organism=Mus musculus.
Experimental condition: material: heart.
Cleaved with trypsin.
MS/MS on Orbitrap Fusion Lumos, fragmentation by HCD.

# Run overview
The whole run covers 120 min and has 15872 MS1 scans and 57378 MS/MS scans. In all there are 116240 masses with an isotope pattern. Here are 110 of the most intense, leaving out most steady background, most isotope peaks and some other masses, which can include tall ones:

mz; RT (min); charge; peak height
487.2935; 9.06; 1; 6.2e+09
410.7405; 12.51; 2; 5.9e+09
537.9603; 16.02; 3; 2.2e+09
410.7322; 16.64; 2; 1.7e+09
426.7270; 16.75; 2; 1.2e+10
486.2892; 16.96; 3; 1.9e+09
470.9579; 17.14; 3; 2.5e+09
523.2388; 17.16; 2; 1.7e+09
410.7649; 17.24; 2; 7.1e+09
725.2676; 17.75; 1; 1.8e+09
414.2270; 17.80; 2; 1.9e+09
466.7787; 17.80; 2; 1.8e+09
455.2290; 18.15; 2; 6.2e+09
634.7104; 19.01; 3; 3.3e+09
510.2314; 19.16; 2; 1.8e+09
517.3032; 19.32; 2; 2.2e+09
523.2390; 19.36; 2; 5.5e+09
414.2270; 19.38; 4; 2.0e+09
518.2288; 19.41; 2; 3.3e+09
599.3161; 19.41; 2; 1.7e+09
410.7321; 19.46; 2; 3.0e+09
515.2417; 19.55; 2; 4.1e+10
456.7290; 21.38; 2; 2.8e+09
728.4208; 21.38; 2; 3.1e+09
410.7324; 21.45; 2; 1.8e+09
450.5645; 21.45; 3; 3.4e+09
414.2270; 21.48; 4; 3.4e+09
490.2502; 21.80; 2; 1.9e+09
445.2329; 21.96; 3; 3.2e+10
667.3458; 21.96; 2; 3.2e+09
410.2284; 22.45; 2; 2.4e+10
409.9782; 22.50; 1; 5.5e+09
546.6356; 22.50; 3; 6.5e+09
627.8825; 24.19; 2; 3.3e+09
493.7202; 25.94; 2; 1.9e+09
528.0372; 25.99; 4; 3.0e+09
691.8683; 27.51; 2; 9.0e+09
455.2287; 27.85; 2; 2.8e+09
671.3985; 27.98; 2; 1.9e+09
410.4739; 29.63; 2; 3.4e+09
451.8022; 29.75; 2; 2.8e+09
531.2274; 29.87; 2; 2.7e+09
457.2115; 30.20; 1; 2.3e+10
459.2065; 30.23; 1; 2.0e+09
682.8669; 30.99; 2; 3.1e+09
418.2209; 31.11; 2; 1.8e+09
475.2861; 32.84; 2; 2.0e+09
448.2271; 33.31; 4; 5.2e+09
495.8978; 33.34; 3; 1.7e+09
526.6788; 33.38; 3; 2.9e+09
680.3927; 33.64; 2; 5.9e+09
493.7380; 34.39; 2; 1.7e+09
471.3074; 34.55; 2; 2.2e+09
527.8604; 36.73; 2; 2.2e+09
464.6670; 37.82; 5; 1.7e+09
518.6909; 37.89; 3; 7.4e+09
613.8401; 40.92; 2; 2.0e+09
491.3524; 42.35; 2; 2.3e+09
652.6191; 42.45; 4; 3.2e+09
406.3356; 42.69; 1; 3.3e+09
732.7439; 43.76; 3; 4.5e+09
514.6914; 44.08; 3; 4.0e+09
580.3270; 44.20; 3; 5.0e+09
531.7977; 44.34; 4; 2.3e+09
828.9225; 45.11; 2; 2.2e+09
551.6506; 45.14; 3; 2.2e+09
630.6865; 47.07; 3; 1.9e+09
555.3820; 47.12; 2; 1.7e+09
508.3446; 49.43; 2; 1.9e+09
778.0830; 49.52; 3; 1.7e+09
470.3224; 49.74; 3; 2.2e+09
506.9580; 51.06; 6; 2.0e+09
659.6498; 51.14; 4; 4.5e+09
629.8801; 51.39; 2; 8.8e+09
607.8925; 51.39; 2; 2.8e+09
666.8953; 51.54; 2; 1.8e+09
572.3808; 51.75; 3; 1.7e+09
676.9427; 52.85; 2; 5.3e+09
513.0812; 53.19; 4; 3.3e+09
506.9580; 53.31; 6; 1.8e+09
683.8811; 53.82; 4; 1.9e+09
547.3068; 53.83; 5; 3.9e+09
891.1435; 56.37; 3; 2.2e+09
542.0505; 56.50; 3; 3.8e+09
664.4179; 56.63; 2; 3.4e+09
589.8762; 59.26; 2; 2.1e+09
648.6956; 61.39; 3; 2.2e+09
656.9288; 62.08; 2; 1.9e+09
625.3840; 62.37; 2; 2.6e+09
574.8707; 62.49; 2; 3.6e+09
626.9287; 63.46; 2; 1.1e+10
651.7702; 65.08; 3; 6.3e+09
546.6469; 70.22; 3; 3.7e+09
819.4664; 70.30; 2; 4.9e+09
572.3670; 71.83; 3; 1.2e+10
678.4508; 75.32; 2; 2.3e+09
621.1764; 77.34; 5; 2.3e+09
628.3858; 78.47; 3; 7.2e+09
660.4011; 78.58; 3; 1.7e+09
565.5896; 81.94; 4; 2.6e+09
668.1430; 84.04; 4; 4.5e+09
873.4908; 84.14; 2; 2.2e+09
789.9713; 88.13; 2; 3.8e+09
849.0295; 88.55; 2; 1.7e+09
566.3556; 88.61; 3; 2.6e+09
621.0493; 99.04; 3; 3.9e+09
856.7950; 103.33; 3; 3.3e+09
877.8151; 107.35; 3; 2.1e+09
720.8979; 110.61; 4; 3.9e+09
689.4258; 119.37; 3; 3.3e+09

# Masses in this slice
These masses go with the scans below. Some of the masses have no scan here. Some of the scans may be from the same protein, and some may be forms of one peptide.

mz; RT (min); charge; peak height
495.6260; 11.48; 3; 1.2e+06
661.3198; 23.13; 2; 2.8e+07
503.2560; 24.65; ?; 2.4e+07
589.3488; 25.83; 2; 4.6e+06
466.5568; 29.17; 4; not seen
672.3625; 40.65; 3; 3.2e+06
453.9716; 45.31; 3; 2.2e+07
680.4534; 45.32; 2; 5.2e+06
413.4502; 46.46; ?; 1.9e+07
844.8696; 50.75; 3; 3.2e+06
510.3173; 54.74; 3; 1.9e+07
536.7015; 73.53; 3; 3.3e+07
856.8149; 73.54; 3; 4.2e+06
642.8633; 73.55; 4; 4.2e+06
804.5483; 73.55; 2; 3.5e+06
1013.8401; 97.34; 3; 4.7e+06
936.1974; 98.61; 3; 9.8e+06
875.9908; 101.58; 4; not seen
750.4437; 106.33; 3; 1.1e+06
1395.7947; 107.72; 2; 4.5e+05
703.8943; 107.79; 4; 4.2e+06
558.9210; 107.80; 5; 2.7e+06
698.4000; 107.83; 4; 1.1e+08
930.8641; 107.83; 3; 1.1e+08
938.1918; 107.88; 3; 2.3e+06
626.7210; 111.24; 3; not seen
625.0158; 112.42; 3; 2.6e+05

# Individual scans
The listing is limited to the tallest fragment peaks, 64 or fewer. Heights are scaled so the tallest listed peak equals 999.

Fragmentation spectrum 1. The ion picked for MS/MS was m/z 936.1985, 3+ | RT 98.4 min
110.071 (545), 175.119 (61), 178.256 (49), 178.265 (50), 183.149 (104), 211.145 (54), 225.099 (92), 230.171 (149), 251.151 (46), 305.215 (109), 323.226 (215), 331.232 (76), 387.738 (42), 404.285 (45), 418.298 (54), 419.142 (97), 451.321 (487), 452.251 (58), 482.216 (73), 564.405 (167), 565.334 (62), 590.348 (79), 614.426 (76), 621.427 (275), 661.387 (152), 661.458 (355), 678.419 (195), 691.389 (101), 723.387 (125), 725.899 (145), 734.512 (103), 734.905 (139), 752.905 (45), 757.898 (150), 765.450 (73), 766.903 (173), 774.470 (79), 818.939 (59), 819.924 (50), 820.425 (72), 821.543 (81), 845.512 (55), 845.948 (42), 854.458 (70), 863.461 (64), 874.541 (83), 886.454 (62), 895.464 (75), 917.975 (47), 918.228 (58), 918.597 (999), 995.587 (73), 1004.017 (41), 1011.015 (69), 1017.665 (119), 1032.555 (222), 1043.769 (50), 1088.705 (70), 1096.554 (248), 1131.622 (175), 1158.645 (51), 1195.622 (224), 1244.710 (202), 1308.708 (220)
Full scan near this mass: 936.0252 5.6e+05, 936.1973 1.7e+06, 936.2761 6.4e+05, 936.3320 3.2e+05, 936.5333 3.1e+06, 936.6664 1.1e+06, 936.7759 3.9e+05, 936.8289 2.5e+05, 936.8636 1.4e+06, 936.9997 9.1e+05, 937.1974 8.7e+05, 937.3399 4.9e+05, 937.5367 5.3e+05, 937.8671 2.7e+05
Top candidate: (+304.21)-M(+15.99)LISSEDVLHSWAVPSLGLK(+304.21) (almost certain)
Protein: Cytochrome c oxidase subunit 2 (Mtco2, P00405)
Marked peaks:
y1	451.321
y2	564.405
y3	621.427
y4	734.512
y5	821.543
y6	918.597
y7	1017.665
y8	1088.705
b1	452.251
b2	565.334
b3	678.419
b4	765.450
b7	1096.554
b8	1195.622
b9	1308.708
b10^2+	723.387
b11^2+	766.903
b13^2+	895.464
b7-CH4SO	1032.555
b8-CH4SO	1131.622
b9-CH4SO	1244.710
b11-H2O^2+	757.898
b13-H2O^2+	886.454
int HS	225.099
int LH	251.151
int SSED	419.142
int HSWA	482.216
immonium H	110.071
intact tag	305.215

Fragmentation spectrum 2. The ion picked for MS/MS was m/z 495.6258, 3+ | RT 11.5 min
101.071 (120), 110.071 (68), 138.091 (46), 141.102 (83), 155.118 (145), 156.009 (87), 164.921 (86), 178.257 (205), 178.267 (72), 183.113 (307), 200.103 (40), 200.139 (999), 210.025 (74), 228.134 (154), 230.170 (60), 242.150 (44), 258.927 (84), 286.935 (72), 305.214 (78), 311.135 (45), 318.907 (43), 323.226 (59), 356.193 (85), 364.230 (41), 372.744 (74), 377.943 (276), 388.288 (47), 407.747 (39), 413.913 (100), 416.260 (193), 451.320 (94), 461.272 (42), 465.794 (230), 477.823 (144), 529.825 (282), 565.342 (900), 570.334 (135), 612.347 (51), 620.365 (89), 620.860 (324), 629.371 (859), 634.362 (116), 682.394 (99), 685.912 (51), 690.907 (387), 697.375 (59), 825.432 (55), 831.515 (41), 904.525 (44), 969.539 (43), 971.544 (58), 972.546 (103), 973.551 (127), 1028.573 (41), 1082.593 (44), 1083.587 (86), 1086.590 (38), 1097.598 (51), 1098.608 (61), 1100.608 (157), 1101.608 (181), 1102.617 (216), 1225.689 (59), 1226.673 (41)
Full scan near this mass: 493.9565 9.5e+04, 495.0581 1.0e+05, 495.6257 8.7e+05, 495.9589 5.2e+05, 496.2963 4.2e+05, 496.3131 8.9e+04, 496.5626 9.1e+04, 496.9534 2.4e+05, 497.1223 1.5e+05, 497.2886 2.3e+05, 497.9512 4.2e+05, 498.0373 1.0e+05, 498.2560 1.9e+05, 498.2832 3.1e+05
Top candidate: NLQAQVSHRK(+304.21) (almost certain)
Protein: Peroxisomal acyl-coenzyme A oxidase 1 (Acox1, Q9R0H0)
Marked peaks:
y1	451.320
y3^2+	372.744
y4	831.515
y4^2+	416.260
y5^2+	465.794
y6^2+	529.825
y7^2+	565.342
y8^2+	629.371
y9^2+	685.912
b2	228.134
b3	356.193
y3-NH3^2+	364.230
y4-NH3^2+	407.747
y8-H2O^2+	620.365
y8-NH3^2+	620.860
a2	200.139
int QA	200.103
int LQ	242.150
immonium Q	101.071
immonium H	110.071
intact tag	305.214

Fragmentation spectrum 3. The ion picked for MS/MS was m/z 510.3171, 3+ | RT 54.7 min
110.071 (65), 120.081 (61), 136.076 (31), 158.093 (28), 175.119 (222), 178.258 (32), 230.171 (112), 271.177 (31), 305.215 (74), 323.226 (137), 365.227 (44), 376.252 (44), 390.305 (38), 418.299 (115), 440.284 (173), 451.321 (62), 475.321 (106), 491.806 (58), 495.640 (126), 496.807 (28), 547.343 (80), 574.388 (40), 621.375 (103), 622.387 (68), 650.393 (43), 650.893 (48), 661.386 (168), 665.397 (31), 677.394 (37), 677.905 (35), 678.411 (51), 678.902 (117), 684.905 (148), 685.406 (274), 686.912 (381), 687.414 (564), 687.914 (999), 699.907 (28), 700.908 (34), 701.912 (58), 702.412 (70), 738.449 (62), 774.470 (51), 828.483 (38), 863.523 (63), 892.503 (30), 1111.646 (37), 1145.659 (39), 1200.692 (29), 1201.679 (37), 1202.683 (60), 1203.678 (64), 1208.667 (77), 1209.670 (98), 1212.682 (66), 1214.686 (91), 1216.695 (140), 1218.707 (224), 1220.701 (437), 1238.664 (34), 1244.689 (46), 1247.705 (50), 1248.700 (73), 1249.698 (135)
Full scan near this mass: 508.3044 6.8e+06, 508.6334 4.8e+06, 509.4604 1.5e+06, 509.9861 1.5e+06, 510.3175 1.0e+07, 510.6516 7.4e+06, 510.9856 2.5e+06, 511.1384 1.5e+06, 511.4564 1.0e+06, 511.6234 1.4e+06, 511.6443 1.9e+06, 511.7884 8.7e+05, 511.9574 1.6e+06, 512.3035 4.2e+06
Top candidate: (+304.21)-LEDK(+304.21)FLR (more likely than not); (+304.21)-IEDK(+304.21)FLR (less likely)
Leucine and isoleucine cannot be told apart here.
Protein: glutathione transferase (Gm20441, G3UYJ7) (or a close relative)
Marked peaks for the first candidate:
y1	175.119
y5^2+	491.806
y6	1111.646
b1	418.299
b2	547.343
b5^2+	621.375
y1-NH3	158.093
y2-NH3	271.177
a1	390.305
immonium F	120.081
intact tag	305.215

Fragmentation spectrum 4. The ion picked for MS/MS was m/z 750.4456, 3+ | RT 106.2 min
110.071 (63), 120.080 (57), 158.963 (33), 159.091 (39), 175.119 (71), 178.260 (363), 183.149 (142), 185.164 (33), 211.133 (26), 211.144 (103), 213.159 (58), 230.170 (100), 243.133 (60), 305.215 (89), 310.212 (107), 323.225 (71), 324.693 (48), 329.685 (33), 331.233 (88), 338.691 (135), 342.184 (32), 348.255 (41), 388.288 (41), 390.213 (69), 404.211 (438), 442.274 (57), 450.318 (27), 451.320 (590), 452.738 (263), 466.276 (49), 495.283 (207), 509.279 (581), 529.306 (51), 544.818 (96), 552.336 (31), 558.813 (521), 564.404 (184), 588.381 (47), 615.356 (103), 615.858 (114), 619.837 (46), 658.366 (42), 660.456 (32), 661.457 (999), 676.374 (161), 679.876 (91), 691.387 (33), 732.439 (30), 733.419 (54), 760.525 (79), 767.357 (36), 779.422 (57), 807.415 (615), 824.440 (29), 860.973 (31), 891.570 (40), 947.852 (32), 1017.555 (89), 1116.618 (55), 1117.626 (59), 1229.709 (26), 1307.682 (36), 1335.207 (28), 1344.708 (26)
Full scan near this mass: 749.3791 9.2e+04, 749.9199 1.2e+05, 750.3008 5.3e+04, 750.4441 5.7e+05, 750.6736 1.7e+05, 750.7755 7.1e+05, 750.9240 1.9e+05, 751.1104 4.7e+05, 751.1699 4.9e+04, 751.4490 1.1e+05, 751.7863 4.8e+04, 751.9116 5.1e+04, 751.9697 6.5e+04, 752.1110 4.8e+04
Top candidate: (+304.21)-HSFMPIVLEMVPLK(+304.21) (almost certain)
Protein: Cytochrome c oxidase subunit 2 (Mtco2, P00405)
Marked peaks:
y1	451.320
y2	564.404
y3	661.457
y3^2+	331.233
y4	760.525
y5	891.570
b1	442.274
b2	529.306
b3	676.374
b3^2+	338.691
b4	807.415
b4^2+	404.211
b5^2+	452.738
b6	1017.555
b6^2+	509.279
b7	1116.618
b7^2+	558.813
b8	1229.709
b8^2+	615.356
b9^2+	679.876
b3-H2O	658.366
b3-H2O^2+	329.685
a4	779.422
int PI-CO	183.149
int IV-CO	185.164
int PI	211.144
int IV	213.159
int LE	243.133
int PIV	310.212
int MPI	342.184
int PIVLE	552.336
immonium H	110.071
immonium F	120.080
intact tag	305.215
b8^2+ isotope	615.858
b7 isotope	1117.626

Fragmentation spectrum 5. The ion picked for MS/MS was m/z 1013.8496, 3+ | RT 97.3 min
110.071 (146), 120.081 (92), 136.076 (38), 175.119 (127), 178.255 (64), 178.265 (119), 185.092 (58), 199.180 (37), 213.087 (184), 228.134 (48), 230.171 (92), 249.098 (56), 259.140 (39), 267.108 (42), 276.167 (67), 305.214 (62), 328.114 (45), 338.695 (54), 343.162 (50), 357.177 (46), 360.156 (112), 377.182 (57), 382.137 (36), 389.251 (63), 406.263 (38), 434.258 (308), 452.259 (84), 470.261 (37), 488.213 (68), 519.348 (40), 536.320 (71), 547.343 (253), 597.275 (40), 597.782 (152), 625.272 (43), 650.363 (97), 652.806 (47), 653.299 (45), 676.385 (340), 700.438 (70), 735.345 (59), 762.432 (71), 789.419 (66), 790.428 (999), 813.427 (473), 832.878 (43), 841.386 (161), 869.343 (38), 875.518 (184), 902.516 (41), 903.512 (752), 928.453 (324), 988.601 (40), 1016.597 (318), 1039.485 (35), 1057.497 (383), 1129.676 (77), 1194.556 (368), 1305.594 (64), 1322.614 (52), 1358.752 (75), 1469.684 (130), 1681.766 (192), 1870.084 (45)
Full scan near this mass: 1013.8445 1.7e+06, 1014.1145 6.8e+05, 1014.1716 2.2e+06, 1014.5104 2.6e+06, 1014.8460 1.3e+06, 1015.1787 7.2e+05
Top candidate: (+304.21)-EIENLILNDPDFQHEDYNFLTR (highly likely)
Protein: Peroxisomal acyl-coenzyme A oxidase 1 (Acox1, Q9R0H0)
Marked peaks:
y1	175.119
y2	276.167
y3	389.251
y4	536.320
y5	650.363
y6	813.427
y7	928.453
y8	1057.497
y9	1194.556
y9^2+	597.782
y10	1322.614
y11	1469.684
y11^2+	735.345
y13	1681.766
y13^2+	841.386
b1	434.258
b2	547.343
b3	676.385
b4	790.428
b5	903.512
b6	1016.597
b7	1129.676
b9	1358.752
y2-NH3	259.140
y8-H2O	1039.485
y10-NH3	1305.594
y10-H2O^2+	652.806
y10-NH3^2+	653.299
y13-NH3^2+	832.878
a1	406.263
a2	519.348
a4	762.432
a5	875.518
a6	988.601
int DP-CO	185.092
int DP	213.087
int NL	228.134
int HE-H2O	249.098
int HE	267.108
int DPD	328.114
int LND	343.162
int IEN	357.177
int PDF	360.156
int HED	382.137
int IENL	470.261
int PDFQ	488.213
int PDFQH	625.272
immonium H	110.071
immonium F	120.081
immonium Y	136.076
intact tag	305.214

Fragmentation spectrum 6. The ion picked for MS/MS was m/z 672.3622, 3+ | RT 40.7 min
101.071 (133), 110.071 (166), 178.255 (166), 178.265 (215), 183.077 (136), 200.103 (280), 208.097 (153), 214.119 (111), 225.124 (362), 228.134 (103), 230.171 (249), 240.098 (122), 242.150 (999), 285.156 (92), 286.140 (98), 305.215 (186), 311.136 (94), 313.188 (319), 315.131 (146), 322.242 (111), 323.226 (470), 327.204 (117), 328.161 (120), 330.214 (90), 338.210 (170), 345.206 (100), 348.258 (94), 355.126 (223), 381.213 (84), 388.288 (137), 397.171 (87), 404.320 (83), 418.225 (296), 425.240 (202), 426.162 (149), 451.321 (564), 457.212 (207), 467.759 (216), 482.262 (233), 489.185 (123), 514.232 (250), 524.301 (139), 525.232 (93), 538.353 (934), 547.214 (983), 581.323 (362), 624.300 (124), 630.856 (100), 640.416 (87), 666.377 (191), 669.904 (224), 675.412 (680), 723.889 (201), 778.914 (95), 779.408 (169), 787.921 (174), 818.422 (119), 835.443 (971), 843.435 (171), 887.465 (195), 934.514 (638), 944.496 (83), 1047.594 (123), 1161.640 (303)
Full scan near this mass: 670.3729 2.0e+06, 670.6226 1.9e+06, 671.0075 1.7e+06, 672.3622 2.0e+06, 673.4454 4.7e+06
Top candidate: LQAQQDAVNIVC(+57.02)HSK(+304.21) (almost certain)
Protein: 26S proteasome non-ATPase regulatory subunit 4 (Psmd4, O35226)
Marked peaks:
y1	451.321
y2	538.353
y3	675.412
y3^2+	338.210
y4	835.443
y4^2+	418.225
y5	934.514
y5^2+	467.759
y6	1047.594
y6^2+	524.301
y7	1161.640
y7^2+	581.323
y8^2+	630.856
y9^2+	666.377
y10^2+	723.889
y11^2+	787.921
y13^2+	887.465
b2	242.150
b3	313.188
y4-NH3	818.422
y11-H2O^2+	778.914
y11-NH3^2+	779.408
y12-NH3^2+	843.435
b2-NH3	225.124
int QA	200.103
int VN	214.119
int NI	228.134
int AVN	285.156
int DAV	286.140
int QDA	315.131
int VNI	327.204
int QAQ	328.161
immonium Q	101.071
immonium H	110.071
intact tag	305.215

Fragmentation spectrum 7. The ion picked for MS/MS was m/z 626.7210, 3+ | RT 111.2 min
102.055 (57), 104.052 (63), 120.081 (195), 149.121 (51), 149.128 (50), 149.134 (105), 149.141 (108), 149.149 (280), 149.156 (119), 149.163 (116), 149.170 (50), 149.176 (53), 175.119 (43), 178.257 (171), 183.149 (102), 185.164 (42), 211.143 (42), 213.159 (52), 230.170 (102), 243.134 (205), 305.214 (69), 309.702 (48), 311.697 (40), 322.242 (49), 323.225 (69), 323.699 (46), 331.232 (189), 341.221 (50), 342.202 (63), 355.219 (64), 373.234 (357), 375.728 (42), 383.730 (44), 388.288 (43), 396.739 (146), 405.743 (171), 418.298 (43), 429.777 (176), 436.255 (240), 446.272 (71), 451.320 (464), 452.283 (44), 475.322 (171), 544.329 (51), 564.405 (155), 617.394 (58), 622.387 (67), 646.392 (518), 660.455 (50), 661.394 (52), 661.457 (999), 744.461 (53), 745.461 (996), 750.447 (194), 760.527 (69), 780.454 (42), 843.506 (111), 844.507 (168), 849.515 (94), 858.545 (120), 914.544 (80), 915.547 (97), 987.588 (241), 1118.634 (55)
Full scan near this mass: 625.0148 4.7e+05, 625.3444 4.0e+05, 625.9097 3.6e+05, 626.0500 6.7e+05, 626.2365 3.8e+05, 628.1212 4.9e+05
Relative to scan 4, the neutral mass is about 371.17 Da lighter. Shared peaks include scan 4's y1, y2, y3, y3^2+ and y4. Shifted by that mass: that scan's b6 to 646.392 (b3 here), b7 to 745.461 (b4 here), b8 to 858.545 (b5 here).
Top candidate: (+304.21)-MPIVLEMVPLK(+304.21) (almost certain)
Protein: Cytochrome c oxidase subunit 2 (Mtco2, P00405)
Marked peaks:
y1	451.320
y2	564.405
y3	661.457
y3^2+	331.232
y4	760.527
b1	436.255
b3	646.392
b4	745.461
b5	858.545
b6	987.588
b7	1118.634
int PI-CO	183.149
int IV-CO	185.164
int PI	211.143
int IV	213.159
int LE	243.134
int VLE	342.202
immonium E	102.055
immonium M	104.052
intact tag	305.214

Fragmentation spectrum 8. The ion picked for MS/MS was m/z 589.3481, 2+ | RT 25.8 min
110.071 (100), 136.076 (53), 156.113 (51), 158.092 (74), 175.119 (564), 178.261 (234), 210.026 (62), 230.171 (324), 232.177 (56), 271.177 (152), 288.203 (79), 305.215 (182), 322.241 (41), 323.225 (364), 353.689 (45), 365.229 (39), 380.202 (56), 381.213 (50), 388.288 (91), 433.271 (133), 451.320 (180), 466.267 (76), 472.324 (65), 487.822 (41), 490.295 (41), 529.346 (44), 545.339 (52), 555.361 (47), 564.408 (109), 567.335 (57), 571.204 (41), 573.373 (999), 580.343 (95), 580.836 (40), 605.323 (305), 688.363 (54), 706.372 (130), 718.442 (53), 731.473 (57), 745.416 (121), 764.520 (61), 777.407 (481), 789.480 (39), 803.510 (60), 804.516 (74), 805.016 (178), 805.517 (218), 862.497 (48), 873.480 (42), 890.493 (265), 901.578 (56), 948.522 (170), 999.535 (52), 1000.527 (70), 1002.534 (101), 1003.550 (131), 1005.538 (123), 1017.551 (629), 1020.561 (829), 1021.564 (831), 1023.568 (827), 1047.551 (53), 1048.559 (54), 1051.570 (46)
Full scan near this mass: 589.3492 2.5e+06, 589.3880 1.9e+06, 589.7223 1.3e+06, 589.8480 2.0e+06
Top candidate: (+304.21)-QGDTAILR (almost certain)
Protein: Limbic system-associated membrane protein (Lsamp, Q8BLK3)
Marked peaks:
y1	175.119
y2	288.203
y4	472.324
y5	573.373
y7	745.416
b1	433.271
b2	490.295
b3	605.323
b4	706.372
b5	777.407
b6	890.493
y1-NH3	158.092
y2-NH3	271.177
y5-H2O	555.361
b4-H2O	688.363
a6	862.497
prec-H2O^2+	580.343
prec-NH3^2+	580.836
intact tag	305.215

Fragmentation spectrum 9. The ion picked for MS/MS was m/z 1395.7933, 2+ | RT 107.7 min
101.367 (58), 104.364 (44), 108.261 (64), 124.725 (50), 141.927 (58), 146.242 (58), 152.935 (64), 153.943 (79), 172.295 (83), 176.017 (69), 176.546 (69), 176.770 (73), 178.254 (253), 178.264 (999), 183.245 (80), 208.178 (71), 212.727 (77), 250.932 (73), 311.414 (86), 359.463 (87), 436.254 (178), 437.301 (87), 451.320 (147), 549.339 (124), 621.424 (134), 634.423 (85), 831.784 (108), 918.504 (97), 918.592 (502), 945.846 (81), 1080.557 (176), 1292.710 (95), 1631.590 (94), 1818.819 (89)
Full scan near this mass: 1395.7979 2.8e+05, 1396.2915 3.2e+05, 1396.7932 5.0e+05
Compared with scan 1, the neutral mass is about 16.00 Da lighter. Shared peaks include that scan's y1, y3 and y6. Shifted by that mass: that scan's b1 to 436.254, b2 to 549.339, b7 to 1080.557, b9 to 1292.710.
Top candidate: (+304.21)-MLISSEDVLHSWAVPSLGLK(+304.21) (highly likely)
Protein: Cytochrome c oxidase subunit 2 (Mtco2, P00405)
Marked peaks:
y1	451.320
y3	621.424
y6	918.592
b1	436.254
b2	549.339
b7	1080.557
b9	1292.710
a3	634.423

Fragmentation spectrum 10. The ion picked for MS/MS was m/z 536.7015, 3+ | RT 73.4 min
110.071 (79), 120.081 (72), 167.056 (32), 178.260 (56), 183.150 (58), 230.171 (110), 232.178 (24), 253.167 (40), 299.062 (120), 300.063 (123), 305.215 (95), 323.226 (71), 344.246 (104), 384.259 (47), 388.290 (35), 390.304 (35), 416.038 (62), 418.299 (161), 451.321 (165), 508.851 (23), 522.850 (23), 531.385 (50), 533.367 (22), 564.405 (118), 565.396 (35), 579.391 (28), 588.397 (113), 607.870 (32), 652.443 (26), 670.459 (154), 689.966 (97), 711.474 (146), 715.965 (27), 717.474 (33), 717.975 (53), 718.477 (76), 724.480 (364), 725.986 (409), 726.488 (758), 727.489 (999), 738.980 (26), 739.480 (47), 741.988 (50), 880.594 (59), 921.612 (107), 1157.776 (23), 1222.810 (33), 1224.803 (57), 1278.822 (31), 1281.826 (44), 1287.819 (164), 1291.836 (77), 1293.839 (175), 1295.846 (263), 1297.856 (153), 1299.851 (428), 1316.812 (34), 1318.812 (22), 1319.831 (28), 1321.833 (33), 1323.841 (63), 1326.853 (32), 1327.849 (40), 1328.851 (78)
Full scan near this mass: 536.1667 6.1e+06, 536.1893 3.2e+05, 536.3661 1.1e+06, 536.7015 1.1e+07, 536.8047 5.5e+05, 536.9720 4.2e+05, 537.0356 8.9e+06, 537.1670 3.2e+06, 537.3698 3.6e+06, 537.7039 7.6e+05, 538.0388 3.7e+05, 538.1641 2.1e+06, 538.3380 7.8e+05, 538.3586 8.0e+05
Top candidate: (+304.21)-IIRPIFLK(+304.21) (highly likely); (+304.21)-LLRPLFIK(+304.21) (less likely)
Leucine and isoleucine cannot be told apart here.
Protein: Receptor expression-enhancing protein (Reep5, G3X8R0)
Marked peaks for the first candidate:
y1	451.321
y2	564.405
y3	711.474
y5	921.612
b1	418.299
b2	531.385
b3^2+	344.246
b6^2+	522.850
b7	1157.776
b7^2+	579.391
b3-NH3	670.459
b4-NH3^2+	384.259
b5-NH3	880.594
a1	390.304
immonium F	120.081
intact tag	305.215

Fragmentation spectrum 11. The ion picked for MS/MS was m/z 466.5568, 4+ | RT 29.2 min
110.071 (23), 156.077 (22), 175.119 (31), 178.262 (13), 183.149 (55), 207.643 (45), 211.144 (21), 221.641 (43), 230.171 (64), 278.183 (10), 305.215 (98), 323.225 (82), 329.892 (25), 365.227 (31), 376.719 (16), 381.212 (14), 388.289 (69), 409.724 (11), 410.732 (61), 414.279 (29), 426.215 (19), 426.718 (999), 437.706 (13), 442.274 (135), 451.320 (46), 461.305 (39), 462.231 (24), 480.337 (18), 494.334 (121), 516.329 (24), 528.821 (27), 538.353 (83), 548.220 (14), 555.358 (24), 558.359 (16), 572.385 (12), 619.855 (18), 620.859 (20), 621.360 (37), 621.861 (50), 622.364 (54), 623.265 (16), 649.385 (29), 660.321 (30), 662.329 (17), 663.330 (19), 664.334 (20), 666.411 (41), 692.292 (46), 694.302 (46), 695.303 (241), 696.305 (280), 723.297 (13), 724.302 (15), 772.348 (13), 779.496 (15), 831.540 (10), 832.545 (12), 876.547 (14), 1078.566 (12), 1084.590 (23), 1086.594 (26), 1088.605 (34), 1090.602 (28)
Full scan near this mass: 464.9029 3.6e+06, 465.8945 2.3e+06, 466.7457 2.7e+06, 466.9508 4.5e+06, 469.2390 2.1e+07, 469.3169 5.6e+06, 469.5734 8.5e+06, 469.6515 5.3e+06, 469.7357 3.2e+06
Top candidate: (+304.21)-HLK(+304.21)PLQSK(+304.21) (almost certain)
Protein: Peroxisomal acyl-coenzyme A oxidase 1 (Acox1, Q9R0H0)
Marked peaks:
y1	451.320
y2	538.353
y3	666.411
y4	779.496
y5	876.547
b1	442.274
b1^2+	221.641
b2	555.358
b2^2+	278.183
b3^2+	494.334
b3^3+	329.892
y3-NH3	649.385
a1	414.279
immonium H	110.071
intact tag	305.215

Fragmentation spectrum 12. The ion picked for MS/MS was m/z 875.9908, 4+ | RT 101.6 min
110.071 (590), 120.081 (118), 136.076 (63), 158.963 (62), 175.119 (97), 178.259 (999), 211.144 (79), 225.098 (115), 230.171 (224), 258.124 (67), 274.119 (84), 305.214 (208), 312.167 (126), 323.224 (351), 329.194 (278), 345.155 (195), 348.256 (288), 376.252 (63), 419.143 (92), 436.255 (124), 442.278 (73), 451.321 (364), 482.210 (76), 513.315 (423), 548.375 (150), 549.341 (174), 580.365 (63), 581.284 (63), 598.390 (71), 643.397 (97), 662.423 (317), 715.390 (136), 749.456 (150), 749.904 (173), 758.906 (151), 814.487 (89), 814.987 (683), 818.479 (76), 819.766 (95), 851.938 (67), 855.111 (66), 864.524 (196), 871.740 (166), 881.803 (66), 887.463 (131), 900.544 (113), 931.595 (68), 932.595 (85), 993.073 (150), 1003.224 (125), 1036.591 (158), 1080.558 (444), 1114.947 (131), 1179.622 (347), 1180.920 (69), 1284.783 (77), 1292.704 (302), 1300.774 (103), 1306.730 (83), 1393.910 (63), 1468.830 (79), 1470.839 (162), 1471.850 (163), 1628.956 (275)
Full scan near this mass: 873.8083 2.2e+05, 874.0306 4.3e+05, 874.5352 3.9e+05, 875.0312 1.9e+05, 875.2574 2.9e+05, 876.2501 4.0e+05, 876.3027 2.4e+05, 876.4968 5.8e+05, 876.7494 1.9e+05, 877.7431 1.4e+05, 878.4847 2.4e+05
Against scan 9, the neutral mass is about 710.36 Da heavier. Shared peaks include that scan's b1, b2, b7 and b9. Shifted by that mass: that scan's y6 to 1628.956 (y13 here).
Top candidate: (+304.21)-MLISSEDVLHSWAVPSLGLK(+304.21)TDAIPGR (almost certain)
Protein: Cytochrome c oxidase subunit 2 (Mtco2, P00405)
Marked peaks:
y1	175.119
y3	329.194
y4	442.278
y5	513.315
y13	1628.956
y13^2+	814.987
y14^2+	864.524
y16^2+	993.073
y17^2+	1036.591
b1	436.255
b2	549.341
b3	662.423
b4	749.456
b7	1080.558
b8	1179.622
b9	1292.704
b10^2+	715.390
b11^2+	758.906
b12^2+	851.938
b13^2+	887.463
y3-NH3	312.167
b5-H2O	818.479
b11-H2O^2+	749.904
prec-NH3^4+	871.740
int IP	211.144
int HS	225.098
int WA	258.124
int SW	274.119
int SWA	345.155
int SSED	419.143
immonium H	110.071
intact tag	305.214

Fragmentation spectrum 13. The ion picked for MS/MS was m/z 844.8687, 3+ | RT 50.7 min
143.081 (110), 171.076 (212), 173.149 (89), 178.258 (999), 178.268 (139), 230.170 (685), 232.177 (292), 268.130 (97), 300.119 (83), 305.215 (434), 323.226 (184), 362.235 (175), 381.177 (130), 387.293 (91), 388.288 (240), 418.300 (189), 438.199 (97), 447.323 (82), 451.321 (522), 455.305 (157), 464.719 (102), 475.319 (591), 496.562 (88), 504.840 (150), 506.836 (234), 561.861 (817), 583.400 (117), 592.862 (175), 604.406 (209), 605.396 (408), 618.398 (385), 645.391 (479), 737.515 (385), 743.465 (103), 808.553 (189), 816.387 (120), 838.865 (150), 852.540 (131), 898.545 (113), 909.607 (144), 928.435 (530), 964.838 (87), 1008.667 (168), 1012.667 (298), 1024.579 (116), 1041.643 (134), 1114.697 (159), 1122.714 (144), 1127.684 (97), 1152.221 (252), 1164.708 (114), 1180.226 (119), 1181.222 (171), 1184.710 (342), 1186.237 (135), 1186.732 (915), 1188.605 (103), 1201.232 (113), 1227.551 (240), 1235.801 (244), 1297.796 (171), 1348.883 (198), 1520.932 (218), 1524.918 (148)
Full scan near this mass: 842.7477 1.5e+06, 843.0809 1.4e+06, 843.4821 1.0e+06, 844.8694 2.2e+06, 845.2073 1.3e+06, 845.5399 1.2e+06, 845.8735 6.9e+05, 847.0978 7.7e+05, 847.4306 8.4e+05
Top candidate: (+304.21)-K(+304.21)ATVNLLGDEK(+304.21)K(+304.21) (almost certain)
Protein: Receptor expression-enhancing protein (Reep5, G3X8R0)
Marked peaks:
y1	451.321
y3	1012.667
y3^2+	506.836
y4	1127.684
y5	1184.710
y5^2+	592.862
y6	1297.796
y8	1524.918
y11^2+	898.545
b1	737.515
b2	808.553
b3	909.607
b3^2+	455.305
b4	1008.667
b4^2+	504.840
b5	1122.714
b5^2+	561.861
b6	1235.801
b6^2+	618.398
b7	1348.883
b9	1520.932
b11^2+	1041.643
prec-H2O^3+	838.865
intact tag	305.215

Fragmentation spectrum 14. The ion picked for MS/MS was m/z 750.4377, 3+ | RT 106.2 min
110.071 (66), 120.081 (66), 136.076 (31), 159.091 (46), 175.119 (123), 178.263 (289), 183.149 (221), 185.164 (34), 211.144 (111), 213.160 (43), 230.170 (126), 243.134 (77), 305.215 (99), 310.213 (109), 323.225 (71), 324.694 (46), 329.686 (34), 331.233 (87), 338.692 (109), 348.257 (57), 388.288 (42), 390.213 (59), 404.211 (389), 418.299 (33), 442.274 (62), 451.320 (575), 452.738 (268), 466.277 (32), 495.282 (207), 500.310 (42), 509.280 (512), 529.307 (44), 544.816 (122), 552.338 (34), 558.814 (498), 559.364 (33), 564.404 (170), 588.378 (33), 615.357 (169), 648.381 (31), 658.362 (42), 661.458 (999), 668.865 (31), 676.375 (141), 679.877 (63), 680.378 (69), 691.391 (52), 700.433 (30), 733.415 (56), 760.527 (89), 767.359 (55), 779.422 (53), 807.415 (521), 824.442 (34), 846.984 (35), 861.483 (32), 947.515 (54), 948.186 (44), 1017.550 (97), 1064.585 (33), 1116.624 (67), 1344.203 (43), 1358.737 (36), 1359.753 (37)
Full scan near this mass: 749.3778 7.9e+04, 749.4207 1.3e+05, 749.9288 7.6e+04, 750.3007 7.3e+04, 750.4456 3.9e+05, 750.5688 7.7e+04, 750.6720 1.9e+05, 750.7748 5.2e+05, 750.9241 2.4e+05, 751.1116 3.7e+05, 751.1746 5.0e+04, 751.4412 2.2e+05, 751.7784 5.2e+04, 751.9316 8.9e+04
The same precursor as scan 4 and at about the same time. Shared peaks include that scan's b7^2+, b8^2+, b9^2+, y1, y2, y3, y3^2+ and y4.
Top candidate: (+304.21)-HSFMPIVLEMVPLK(+304.21) (almost certain)
Protein: Cytochrome c oxidase subunit 2 (Mtco2, P00405)
Marked peaks:
y1	451.320
y2	564.404
y3	661.458
y3^2+	331.233
y4	760.527
b1	442.274
b2	529.307
b3	676.375
b3^2+	338.692
b4	807.415
b4^2+	404.211
b5^2+	452.738
b6	1017.550
b6^2+	509.280
b7	1116.624
b7^2+	558.814
b8^2+	615.357
b9	1358.737
b9^2+	679.877
b3-H2O	658.362
b3-H2O^2+	329.686
a3	648.381
a4	779.422
int PI-CO	183.149
int IV-CO	185.164
int PI	211.144
int IV	213.160
int LE	243.134
int PIV	310.213
int PIVLE	552.338
immonium H	110.071
immonium F	120.081
intact tag	305.215
b9^2+ isotope	680.378

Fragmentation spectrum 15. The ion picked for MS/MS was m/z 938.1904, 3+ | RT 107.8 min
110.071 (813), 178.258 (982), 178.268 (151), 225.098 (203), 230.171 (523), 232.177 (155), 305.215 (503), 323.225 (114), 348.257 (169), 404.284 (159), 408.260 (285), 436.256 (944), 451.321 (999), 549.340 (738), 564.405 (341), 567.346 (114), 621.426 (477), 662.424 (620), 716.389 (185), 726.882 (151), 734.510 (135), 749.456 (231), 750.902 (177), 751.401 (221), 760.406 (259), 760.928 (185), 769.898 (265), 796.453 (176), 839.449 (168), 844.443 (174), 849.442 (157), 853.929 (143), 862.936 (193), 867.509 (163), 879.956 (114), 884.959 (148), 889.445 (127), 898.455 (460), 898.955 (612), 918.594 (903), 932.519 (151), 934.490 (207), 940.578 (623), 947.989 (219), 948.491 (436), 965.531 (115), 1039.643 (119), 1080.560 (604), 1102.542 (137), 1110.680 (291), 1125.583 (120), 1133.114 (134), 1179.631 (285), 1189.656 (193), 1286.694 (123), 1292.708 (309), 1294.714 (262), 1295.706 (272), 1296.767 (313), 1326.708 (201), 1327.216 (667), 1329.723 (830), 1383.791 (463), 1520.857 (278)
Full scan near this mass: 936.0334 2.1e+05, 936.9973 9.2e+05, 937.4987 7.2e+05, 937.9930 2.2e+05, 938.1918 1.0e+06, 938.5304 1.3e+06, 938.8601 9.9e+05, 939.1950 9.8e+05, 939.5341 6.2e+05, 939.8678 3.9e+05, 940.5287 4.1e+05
Top candidate: unassigned

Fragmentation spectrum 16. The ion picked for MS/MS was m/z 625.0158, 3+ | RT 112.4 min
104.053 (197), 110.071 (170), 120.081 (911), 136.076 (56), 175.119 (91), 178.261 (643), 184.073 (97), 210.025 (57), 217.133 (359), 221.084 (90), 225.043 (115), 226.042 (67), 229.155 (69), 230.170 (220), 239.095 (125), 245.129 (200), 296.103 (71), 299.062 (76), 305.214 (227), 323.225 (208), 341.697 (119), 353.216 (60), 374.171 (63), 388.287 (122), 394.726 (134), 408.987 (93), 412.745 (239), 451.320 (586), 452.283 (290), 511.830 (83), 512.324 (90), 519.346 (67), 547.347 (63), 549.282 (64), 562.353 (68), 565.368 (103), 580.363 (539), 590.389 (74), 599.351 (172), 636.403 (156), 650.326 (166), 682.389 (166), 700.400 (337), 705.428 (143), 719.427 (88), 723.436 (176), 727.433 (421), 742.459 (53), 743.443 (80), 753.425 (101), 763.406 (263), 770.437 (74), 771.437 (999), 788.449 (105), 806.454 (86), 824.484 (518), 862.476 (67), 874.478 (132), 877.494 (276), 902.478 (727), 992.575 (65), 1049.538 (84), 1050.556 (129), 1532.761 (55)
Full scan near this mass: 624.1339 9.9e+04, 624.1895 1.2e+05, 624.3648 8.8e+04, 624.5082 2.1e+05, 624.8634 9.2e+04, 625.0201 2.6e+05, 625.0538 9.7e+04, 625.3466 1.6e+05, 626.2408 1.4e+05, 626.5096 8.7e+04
Top candidate: (+304.21)-FFTAMFPFEK(+304.21) (almost certain)
Protein: Integrin alpha-M (Itgam, P05555)
Marked peaks:
y1	451.320
y2	580.363
y3	727.433
y4	824.484
y4^2+	412.745
b1	452.283
b2	599.351
b3	700.400
b4	771.437
b5	902.478
b6	1049.538
y2-H2O	562.353
b3-H2O	682.389
b4-H2O	753.425
a4	743.443
a5	874.478
int FP-CO	217.133
int FP	245.129
int PFE	374.171
immonium M	104.053
immonium F	120.081
intact tag	305.214

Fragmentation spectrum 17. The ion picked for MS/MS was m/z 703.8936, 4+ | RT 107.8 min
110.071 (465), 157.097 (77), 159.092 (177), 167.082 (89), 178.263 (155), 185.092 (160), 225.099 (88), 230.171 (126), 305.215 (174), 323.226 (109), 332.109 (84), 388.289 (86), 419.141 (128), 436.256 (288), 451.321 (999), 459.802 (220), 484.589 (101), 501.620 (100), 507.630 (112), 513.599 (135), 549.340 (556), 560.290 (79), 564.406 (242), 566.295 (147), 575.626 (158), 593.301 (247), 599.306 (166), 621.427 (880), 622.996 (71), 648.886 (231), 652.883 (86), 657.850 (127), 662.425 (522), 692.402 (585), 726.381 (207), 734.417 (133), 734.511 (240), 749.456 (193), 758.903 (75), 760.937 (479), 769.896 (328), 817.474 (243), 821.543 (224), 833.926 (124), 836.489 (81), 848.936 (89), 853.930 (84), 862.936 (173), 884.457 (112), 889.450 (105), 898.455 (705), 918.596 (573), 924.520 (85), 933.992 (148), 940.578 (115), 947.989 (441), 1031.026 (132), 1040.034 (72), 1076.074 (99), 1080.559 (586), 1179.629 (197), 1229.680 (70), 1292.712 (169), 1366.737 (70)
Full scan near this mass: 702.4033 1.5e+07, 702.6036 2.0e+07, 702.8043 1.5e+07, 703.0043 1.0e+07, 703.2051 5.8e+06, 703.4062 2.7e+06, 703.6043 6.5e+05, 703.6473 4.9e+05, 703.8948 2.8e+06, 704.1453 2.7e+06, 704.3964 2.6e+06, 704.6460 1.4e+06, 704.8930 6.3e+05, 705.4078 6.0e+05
Top candidate: unidentified

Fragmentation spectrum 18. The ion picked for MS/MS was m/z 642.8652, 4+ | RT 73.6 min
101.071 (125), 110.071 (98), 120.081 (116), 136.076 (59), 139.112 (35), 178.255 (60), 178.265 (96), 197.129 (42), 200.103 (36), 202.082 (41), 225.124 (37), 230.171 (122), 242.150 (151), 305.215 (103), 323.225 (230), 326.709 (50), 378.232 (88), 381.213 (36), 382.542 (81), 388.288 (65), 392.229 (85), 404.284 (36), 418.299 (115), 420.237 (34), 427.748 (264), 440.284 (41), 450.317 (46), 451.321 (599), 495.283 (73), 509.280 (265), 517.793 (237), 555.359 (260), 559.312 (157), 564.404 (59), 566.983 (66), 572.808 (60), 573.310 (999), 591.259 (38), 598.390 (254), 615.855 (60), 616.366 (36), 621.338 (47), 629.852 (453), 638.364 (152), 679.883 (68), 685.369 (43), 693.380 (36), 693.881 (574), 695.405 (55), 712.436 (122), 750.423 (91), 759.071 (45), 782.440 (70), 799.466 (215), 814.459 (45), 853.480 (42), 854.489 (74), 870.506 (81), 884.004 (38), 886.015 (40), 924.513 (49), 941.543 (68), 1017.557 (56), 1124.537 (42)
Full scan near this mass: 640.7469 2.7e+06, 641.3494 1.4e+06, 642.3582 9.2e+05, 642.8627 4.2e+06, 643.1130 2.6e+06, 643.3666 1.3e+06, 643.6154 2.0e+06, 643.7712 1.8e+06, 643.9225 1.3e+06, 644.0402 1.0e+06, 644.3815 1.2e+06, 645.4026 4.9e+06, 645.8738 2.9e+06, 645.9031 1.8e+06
Top candidate: (+304.21)-IHPMAYQLQLQAASNFK(+304.21) (almost certain)
Protein: Casein kinase II subunit beta (Csnk2b, P67871)
Marked peaks:
y1	451.321
y2	598.390
y3	712.436
y4	799.466
y5	870.506
y6	941.543
b1	418.299
b2	555.359
b3^2+	326.709
b4^2+	392.229
b5	854.489
b5^2+	427.748
b6	1017.557
b6^2+	509.280
b7^2+	573.310
b8^2+	629.852
b9^2+	693.881
b10^2+	750.423
b11^2+	814.459
y3-NH3	695.405
y4-NH3	782.440
y5-NH3	853.480
y6-NH3	924.513
b8-NH3^2+	621.338
b9-NH3^2+	685.369
prec-H2O^4+	638.364
int QA	200.103
int SN	202.082
int QL	242.150
int PMAYQ	591.259
immonium Q	101.071
immonium H	110.071
immonium F	120.081
immonium Y	136.076
intact tag	305.215

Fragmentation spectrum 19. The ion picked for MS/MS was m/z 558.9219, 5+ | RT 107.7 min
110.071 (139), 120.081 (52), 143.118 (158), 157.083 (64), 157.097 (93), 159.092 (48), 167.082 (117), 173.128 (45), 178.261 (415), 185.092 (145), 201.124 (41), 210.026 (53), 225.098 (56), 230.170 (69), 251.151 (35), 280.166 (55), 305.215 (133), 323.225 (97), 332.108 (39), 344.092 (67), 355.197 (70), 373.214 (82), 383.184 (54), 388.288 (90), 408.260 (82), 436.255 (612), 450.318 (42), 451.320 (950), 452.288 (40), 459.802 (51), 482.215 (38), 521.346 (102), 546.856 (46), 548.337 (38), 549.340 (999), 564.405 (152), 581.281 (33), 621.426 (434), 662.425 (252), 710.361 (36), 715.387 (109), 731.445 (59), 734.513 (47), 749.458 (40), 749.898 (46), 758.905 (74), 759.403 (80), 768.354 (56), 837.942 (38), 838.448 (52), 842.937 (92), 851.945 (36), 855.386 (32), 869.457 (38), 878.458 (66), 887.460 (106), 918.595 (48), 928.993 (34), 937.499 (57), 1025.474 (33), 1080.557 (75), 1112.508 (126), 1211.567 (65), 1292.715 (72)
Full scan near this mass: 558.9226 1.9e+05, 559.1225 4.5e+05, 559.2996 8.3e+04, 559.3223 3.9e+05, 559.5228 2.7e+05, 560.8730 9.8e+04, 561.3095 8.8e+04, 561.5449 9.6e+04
Same neutral mass as scan 9, at another charge and at about the same time. Shared peaks include that scan's b1, b2, b7, b9, y1, y3 and y6.
Top candidate: (+304.21)-MLISSEDVLHSWAVPSLGLK(+304.21) (almost certain)
Protein: Cytochrome c oxidase subunit 2 (Mtco2, P00405)
Marked peaks:
y1	451.320
y2	564.405
y3	621.426
y4	734.513
y6	918.595
y6^2+	459.802
b1	436.255
b2	549.340
b3	662.425
b4	749.458
b7	1080.557
b9	1292.715
b10^2+	715.387
b11^2+	758.905
b12^2+	851.945
b13^2+	887.460
b4-H2O	731.445
b11-H2O^2+	749.898
b12-H2O^2+	842.937
b13-H2O^2+	878.458
a1	408.260
a2	521.346
int PS-CO	157.097
int PS-H2O	167.082
int IS-CO	173.128
int PS	185.092
int IS	201.124
int HS	225.098
int LH	251.151
int SED	332.108
int AVPS	355.197
int HSWA	482.215
immonium H	110.071
immonium W	159.092
intact tag	305.215
b11^2+ isotope	759.403

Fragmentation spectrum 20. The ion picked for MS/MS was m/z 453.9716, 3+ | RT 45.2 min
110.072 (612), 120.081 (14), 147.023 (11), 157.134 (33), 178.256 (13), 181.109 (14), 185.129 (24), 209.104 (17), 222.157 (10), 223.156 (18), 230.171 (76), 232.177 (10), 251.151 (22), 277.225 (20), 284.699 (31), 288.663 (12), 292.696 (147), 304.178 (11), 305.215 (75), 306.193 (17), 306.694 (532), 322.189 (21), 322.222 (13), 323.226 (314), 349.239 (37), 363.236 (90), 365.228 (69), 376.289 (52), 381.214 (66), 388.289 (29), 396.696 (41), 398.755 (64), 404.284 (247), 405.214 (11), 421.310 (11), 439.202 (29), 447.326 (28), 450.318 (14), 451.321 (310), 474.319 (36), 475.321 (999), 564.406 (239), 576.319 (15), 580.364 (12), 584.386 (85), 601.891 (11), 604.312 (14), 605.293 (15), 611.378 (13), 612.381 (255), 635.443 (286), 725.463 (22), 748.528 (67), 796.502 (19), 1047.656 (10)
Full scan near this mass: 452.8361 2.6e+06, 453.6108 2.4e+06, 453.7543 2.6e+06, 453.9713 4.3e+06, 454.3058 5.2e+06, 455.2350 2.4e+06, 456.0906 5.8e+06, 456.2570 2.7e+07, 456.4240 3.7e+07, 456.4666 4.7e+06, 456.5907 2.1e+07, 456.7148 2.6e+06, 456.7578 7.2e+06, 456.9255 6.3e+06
Top candidate: (+304.21)-VAHLALK(+304.21) (almost certain)
Protein: 26S proteasome non-ATPase regulatory subunit 4 (Psmd4, O35226)
Marked peaks:
y1	451.321
y2	564.406
y3	635.443
y4	748.528
b1	404.284
b2	475.321
b3	612.381
b3^2+	306.694
b4	725.463
b4^2+	363.236
b5	796.502
b5^2+	398.755
a1	376.289
a2	447.326
a3	584.386
int LA-CO	157.134
int AH-CO	181.109
int LA	185.129
int AH	209.104
int HL-CO	223.156
int HL	251.151
int AHL	322.189
immonium H	110.072
intact tag	305.215

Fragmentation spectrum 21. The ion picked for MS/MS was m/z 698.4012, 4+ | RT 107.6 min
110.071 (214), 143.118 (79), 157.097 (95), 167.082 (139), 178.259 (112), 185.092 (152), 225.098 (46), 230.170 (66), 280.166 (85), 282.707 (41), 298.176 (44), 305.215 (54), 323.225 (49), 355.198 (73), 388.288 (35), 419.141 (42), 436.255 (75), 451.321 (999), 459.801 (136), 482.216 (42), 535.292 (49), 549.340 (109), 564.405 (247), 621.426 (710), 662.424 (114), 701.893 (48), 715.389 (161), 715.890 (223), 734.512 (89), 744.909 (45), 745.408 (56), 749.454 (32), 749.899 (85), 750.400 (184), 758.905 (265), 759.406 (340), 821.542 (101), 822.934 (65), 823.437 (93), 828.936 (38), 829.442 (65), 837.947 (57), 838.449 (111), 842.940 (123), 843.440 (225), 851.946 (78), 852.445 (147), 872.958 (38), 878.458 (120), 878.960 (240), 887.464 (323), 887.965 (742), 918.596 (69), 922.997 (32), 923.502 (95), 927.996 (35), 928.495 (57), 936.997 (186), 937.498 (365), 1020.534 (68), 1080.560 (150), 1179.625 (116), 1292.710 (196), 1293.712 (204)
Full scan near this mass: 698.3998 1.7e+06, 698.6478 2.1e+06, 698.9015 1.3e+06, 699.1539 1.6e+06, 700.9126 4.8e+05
Same neutral mass as scan 19, at another charge and at about the same time. The peaks in common include that scan's b12^2+, b13^2+, y1, y2, y3, y4, y6 and y6^2+.
Top candidate: (+304.21)-MLISSEDVLHSWAVPSLGLK(+304.21) (almost certain)
Protein: Cytochrome c oxidase subunit 2 (Mtco2, P00405)
Marked peaks:
y1	451.321
y2	564.405
y2^2+	282.707
y3	621.426
y4	734.512
y5	821.542
y6	918.596
y6^2+	459.801
b1	436.255
b2	549.340
b3	662.424
b4	749.454
b7	1080.560
b8	1179.625
b9	1292.710
b10^2+	715.389
b11^2+	758.905
b12^2+	851.946
b13^2+	887.464
b14^2+	936.997
b11-H2O^2+	749.899
b12-H2O^2+	842.940
b13-H2O^2+	878.458
b14-H2O^2+	927.996
int PS-CO	157.097
int PS-H2O	167.082
int PS	185.092
int HS	225.098
int PSL-H2O	280.166
int PSL	298.176
int AVPS	355.198
int SSED	419.141
int HSWA	482.216
immonium H	110.071
intact tag	305.215
b10^2+ isotope	715.890
b11^2+ isotope	759.406
b12-H2O^2+ isotope	843.440
b12^2+ isotope	852.445
b13-H2O^2+ isotope	878.960
b14-H2O^2+ isotope	928.495
b14^2+ isotope	937.498
b9 isotope	1293.712

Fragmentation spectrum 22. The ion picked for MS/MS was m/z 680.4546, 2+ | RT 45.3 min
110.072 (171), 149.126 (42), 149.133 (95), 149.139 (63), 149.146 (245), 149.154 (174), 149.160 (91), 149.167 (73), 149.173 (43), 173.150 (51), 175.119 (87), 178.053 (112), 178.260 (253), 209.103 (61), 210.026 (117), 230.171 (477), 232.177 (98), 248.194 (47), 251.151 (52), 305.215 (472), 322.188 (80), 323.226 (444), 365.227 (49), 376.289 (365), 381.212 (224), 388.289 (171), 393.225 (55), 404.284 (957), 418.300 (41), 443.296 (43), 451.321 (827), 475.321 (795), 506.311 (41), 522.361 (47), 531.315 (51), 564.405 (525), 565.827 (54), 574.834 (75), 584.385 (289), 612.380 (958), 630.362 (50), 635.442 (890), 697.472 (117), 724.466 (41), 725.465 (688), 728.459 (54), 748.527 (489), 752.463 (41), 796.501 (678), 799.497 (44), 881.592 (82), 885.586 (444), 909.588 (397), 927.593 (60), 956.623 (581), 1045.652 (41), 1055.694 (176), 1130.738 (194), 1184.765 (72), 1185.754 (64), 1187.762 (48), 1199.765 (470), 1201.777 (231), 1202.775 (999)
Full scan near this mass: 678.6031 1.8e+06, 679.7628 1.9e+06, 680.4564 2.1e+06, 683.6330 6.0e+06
Same neutral mass as scan 20, at another charge and at about the same time. The peaks in common include scan 20's b2, b3, b4, b5, y1, y2, y3 and y4.
Top candidate: (+304.21)-VAHLALK(+304.21) (almost certain)
Protein: 26S proteasome non-ATPase regulatory subunit 4 (Psmd4, O35226)
Marked peaks:
y1	451.321
y2	564.405
y3	635.442
y4	748.527
y5	885.586
y5^2+	443.296
y6	956.623
b1	404.284
b2	475.321
b3	612.380
b4	725.465
b5	796.501
b6	909.588
a1	376.289
a3	584.385
a4	697.472
a6	881.592
int AH	209.103
int HL	251.151
int AHL	322.188
int AHLA	393.225
immonium H	110.072
intact tag	305.215

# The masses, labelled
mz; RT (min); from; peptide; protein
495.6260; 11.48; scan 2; NLQAQVSHRK(+304.21); Acox1
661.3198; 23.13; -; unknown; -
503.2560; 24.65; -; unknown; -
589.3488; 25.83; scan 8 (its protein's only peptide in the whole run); (+304.21)-QGDTAILR; Lsamp (rests on one peptide)
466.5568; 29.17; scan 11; (+304.21)-HLK(+304.21)PLQSK(+304.21); Acox1
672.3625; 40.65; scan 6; LQAQQDAVNIVC(+57.02)HSK(+304.21); Psmd4
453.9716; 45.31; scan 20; (+304.21)-VAHLALK(+304.21); Psmd4
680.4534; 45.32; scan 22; (+304.21)-VAHLALK(+304.21); Psmd4
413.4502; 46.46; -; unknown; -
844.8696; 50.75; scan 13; (+304.21)-K(+304.21)ATVNLLGDEK(+304.21)K(+304.21); Reep5
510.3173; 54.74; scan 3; (+304.21)-LEDK(+304.21)FLR (I or L uncertain); glutathione transferase (G3UYJ7) (or a close relative)
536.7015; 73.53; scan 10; (+304.21)-IIRPIFLK(+304.21); Reep5
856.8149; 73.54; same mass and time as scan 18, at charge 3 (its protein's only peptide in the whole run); (+304.21)-IHPMAYQLQLQAASNFK(+304.21); Csnk2b (rests on one peptide)
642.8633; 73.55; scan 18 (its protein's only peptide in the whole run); (+304.21)-IHPMAYQLQLQAASNFK(+304.21); Csnk2b (rests on one peptide)
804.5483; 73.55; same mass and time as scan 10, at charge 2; (+304.21)-IIRPIFLK(+304.21); Reep5
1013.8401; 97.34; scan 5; (+304.21)-EIENLILNDPDFQHEDYNFLTR; Acox1
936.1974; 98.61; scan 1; (+304.21)-M(+15.99)LISSEDVLHSWAVPSLGLK(+304.21); Mtco2
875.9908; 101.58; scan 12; (+304.21)-MLISSEDVLHSWAVPSLGLK(+304.21)TDAIPGR; Mtco2
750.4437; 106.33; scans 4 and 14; (+304.21)-HSFMPIVLEMVPLK(+304.21); Mtco2
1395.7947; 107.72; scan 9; (+304.21)-MLISSEDVLHSWAVPSLGLK(+304.21); Mtco2
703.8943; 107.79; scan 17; unknown; -
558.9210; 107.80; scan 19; (+304.21)-MLISSEDVLHSWAVPSLGLK(+304.21); Mtco2
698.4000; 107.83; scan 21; (+304.21)-MLISSEDVLHSWAVPSLGLK(+304.21); Mtco2
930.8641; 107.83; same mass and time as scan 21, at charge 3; (+304.21)-MLISSEDVLHSWAVPSLGLK(+304.21); Mtco2
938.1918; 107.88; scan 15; unknown; -
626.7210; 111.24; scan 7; (+304.21)-MPIVLEMVPLK(+304.21); Mtco2
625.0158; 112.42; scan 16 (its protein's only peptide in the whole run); (+304.21)-FFTAMFPFEK(+304.21); Itgam (rests on one peptide)

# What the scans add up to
- Scans 1, 4, 7, 9, 12, 14, 19 and 21: 4 peptides of Cytochrome c oxidase subunit 2 (Mtco2, P00405). These scans cover residues 152-178 and 204-217 of its 227 residues.
- Scans 2, 5 and 11: 3 peptides of Peroxisomal acyl-coenzyme A oxidase 1 (Acox1, Q9R0H0). These scans cover residues 35-56, 501-510 and 653-660 of its 661 residues.
- Scans 6, 20 and 22: 2 peptides of 26S proteasome non-ATPase regulatory subunit 4 (Psmd4, O35226). These scans cover residues 26-40 and 92-98 of its 376 residues.
- Scans 10 and 13: 2 peptides of Receptor expression-enhancing protein (Reep5, G3X8R0). These scans cover residues 140-147 and 176-187 of its 189 residues.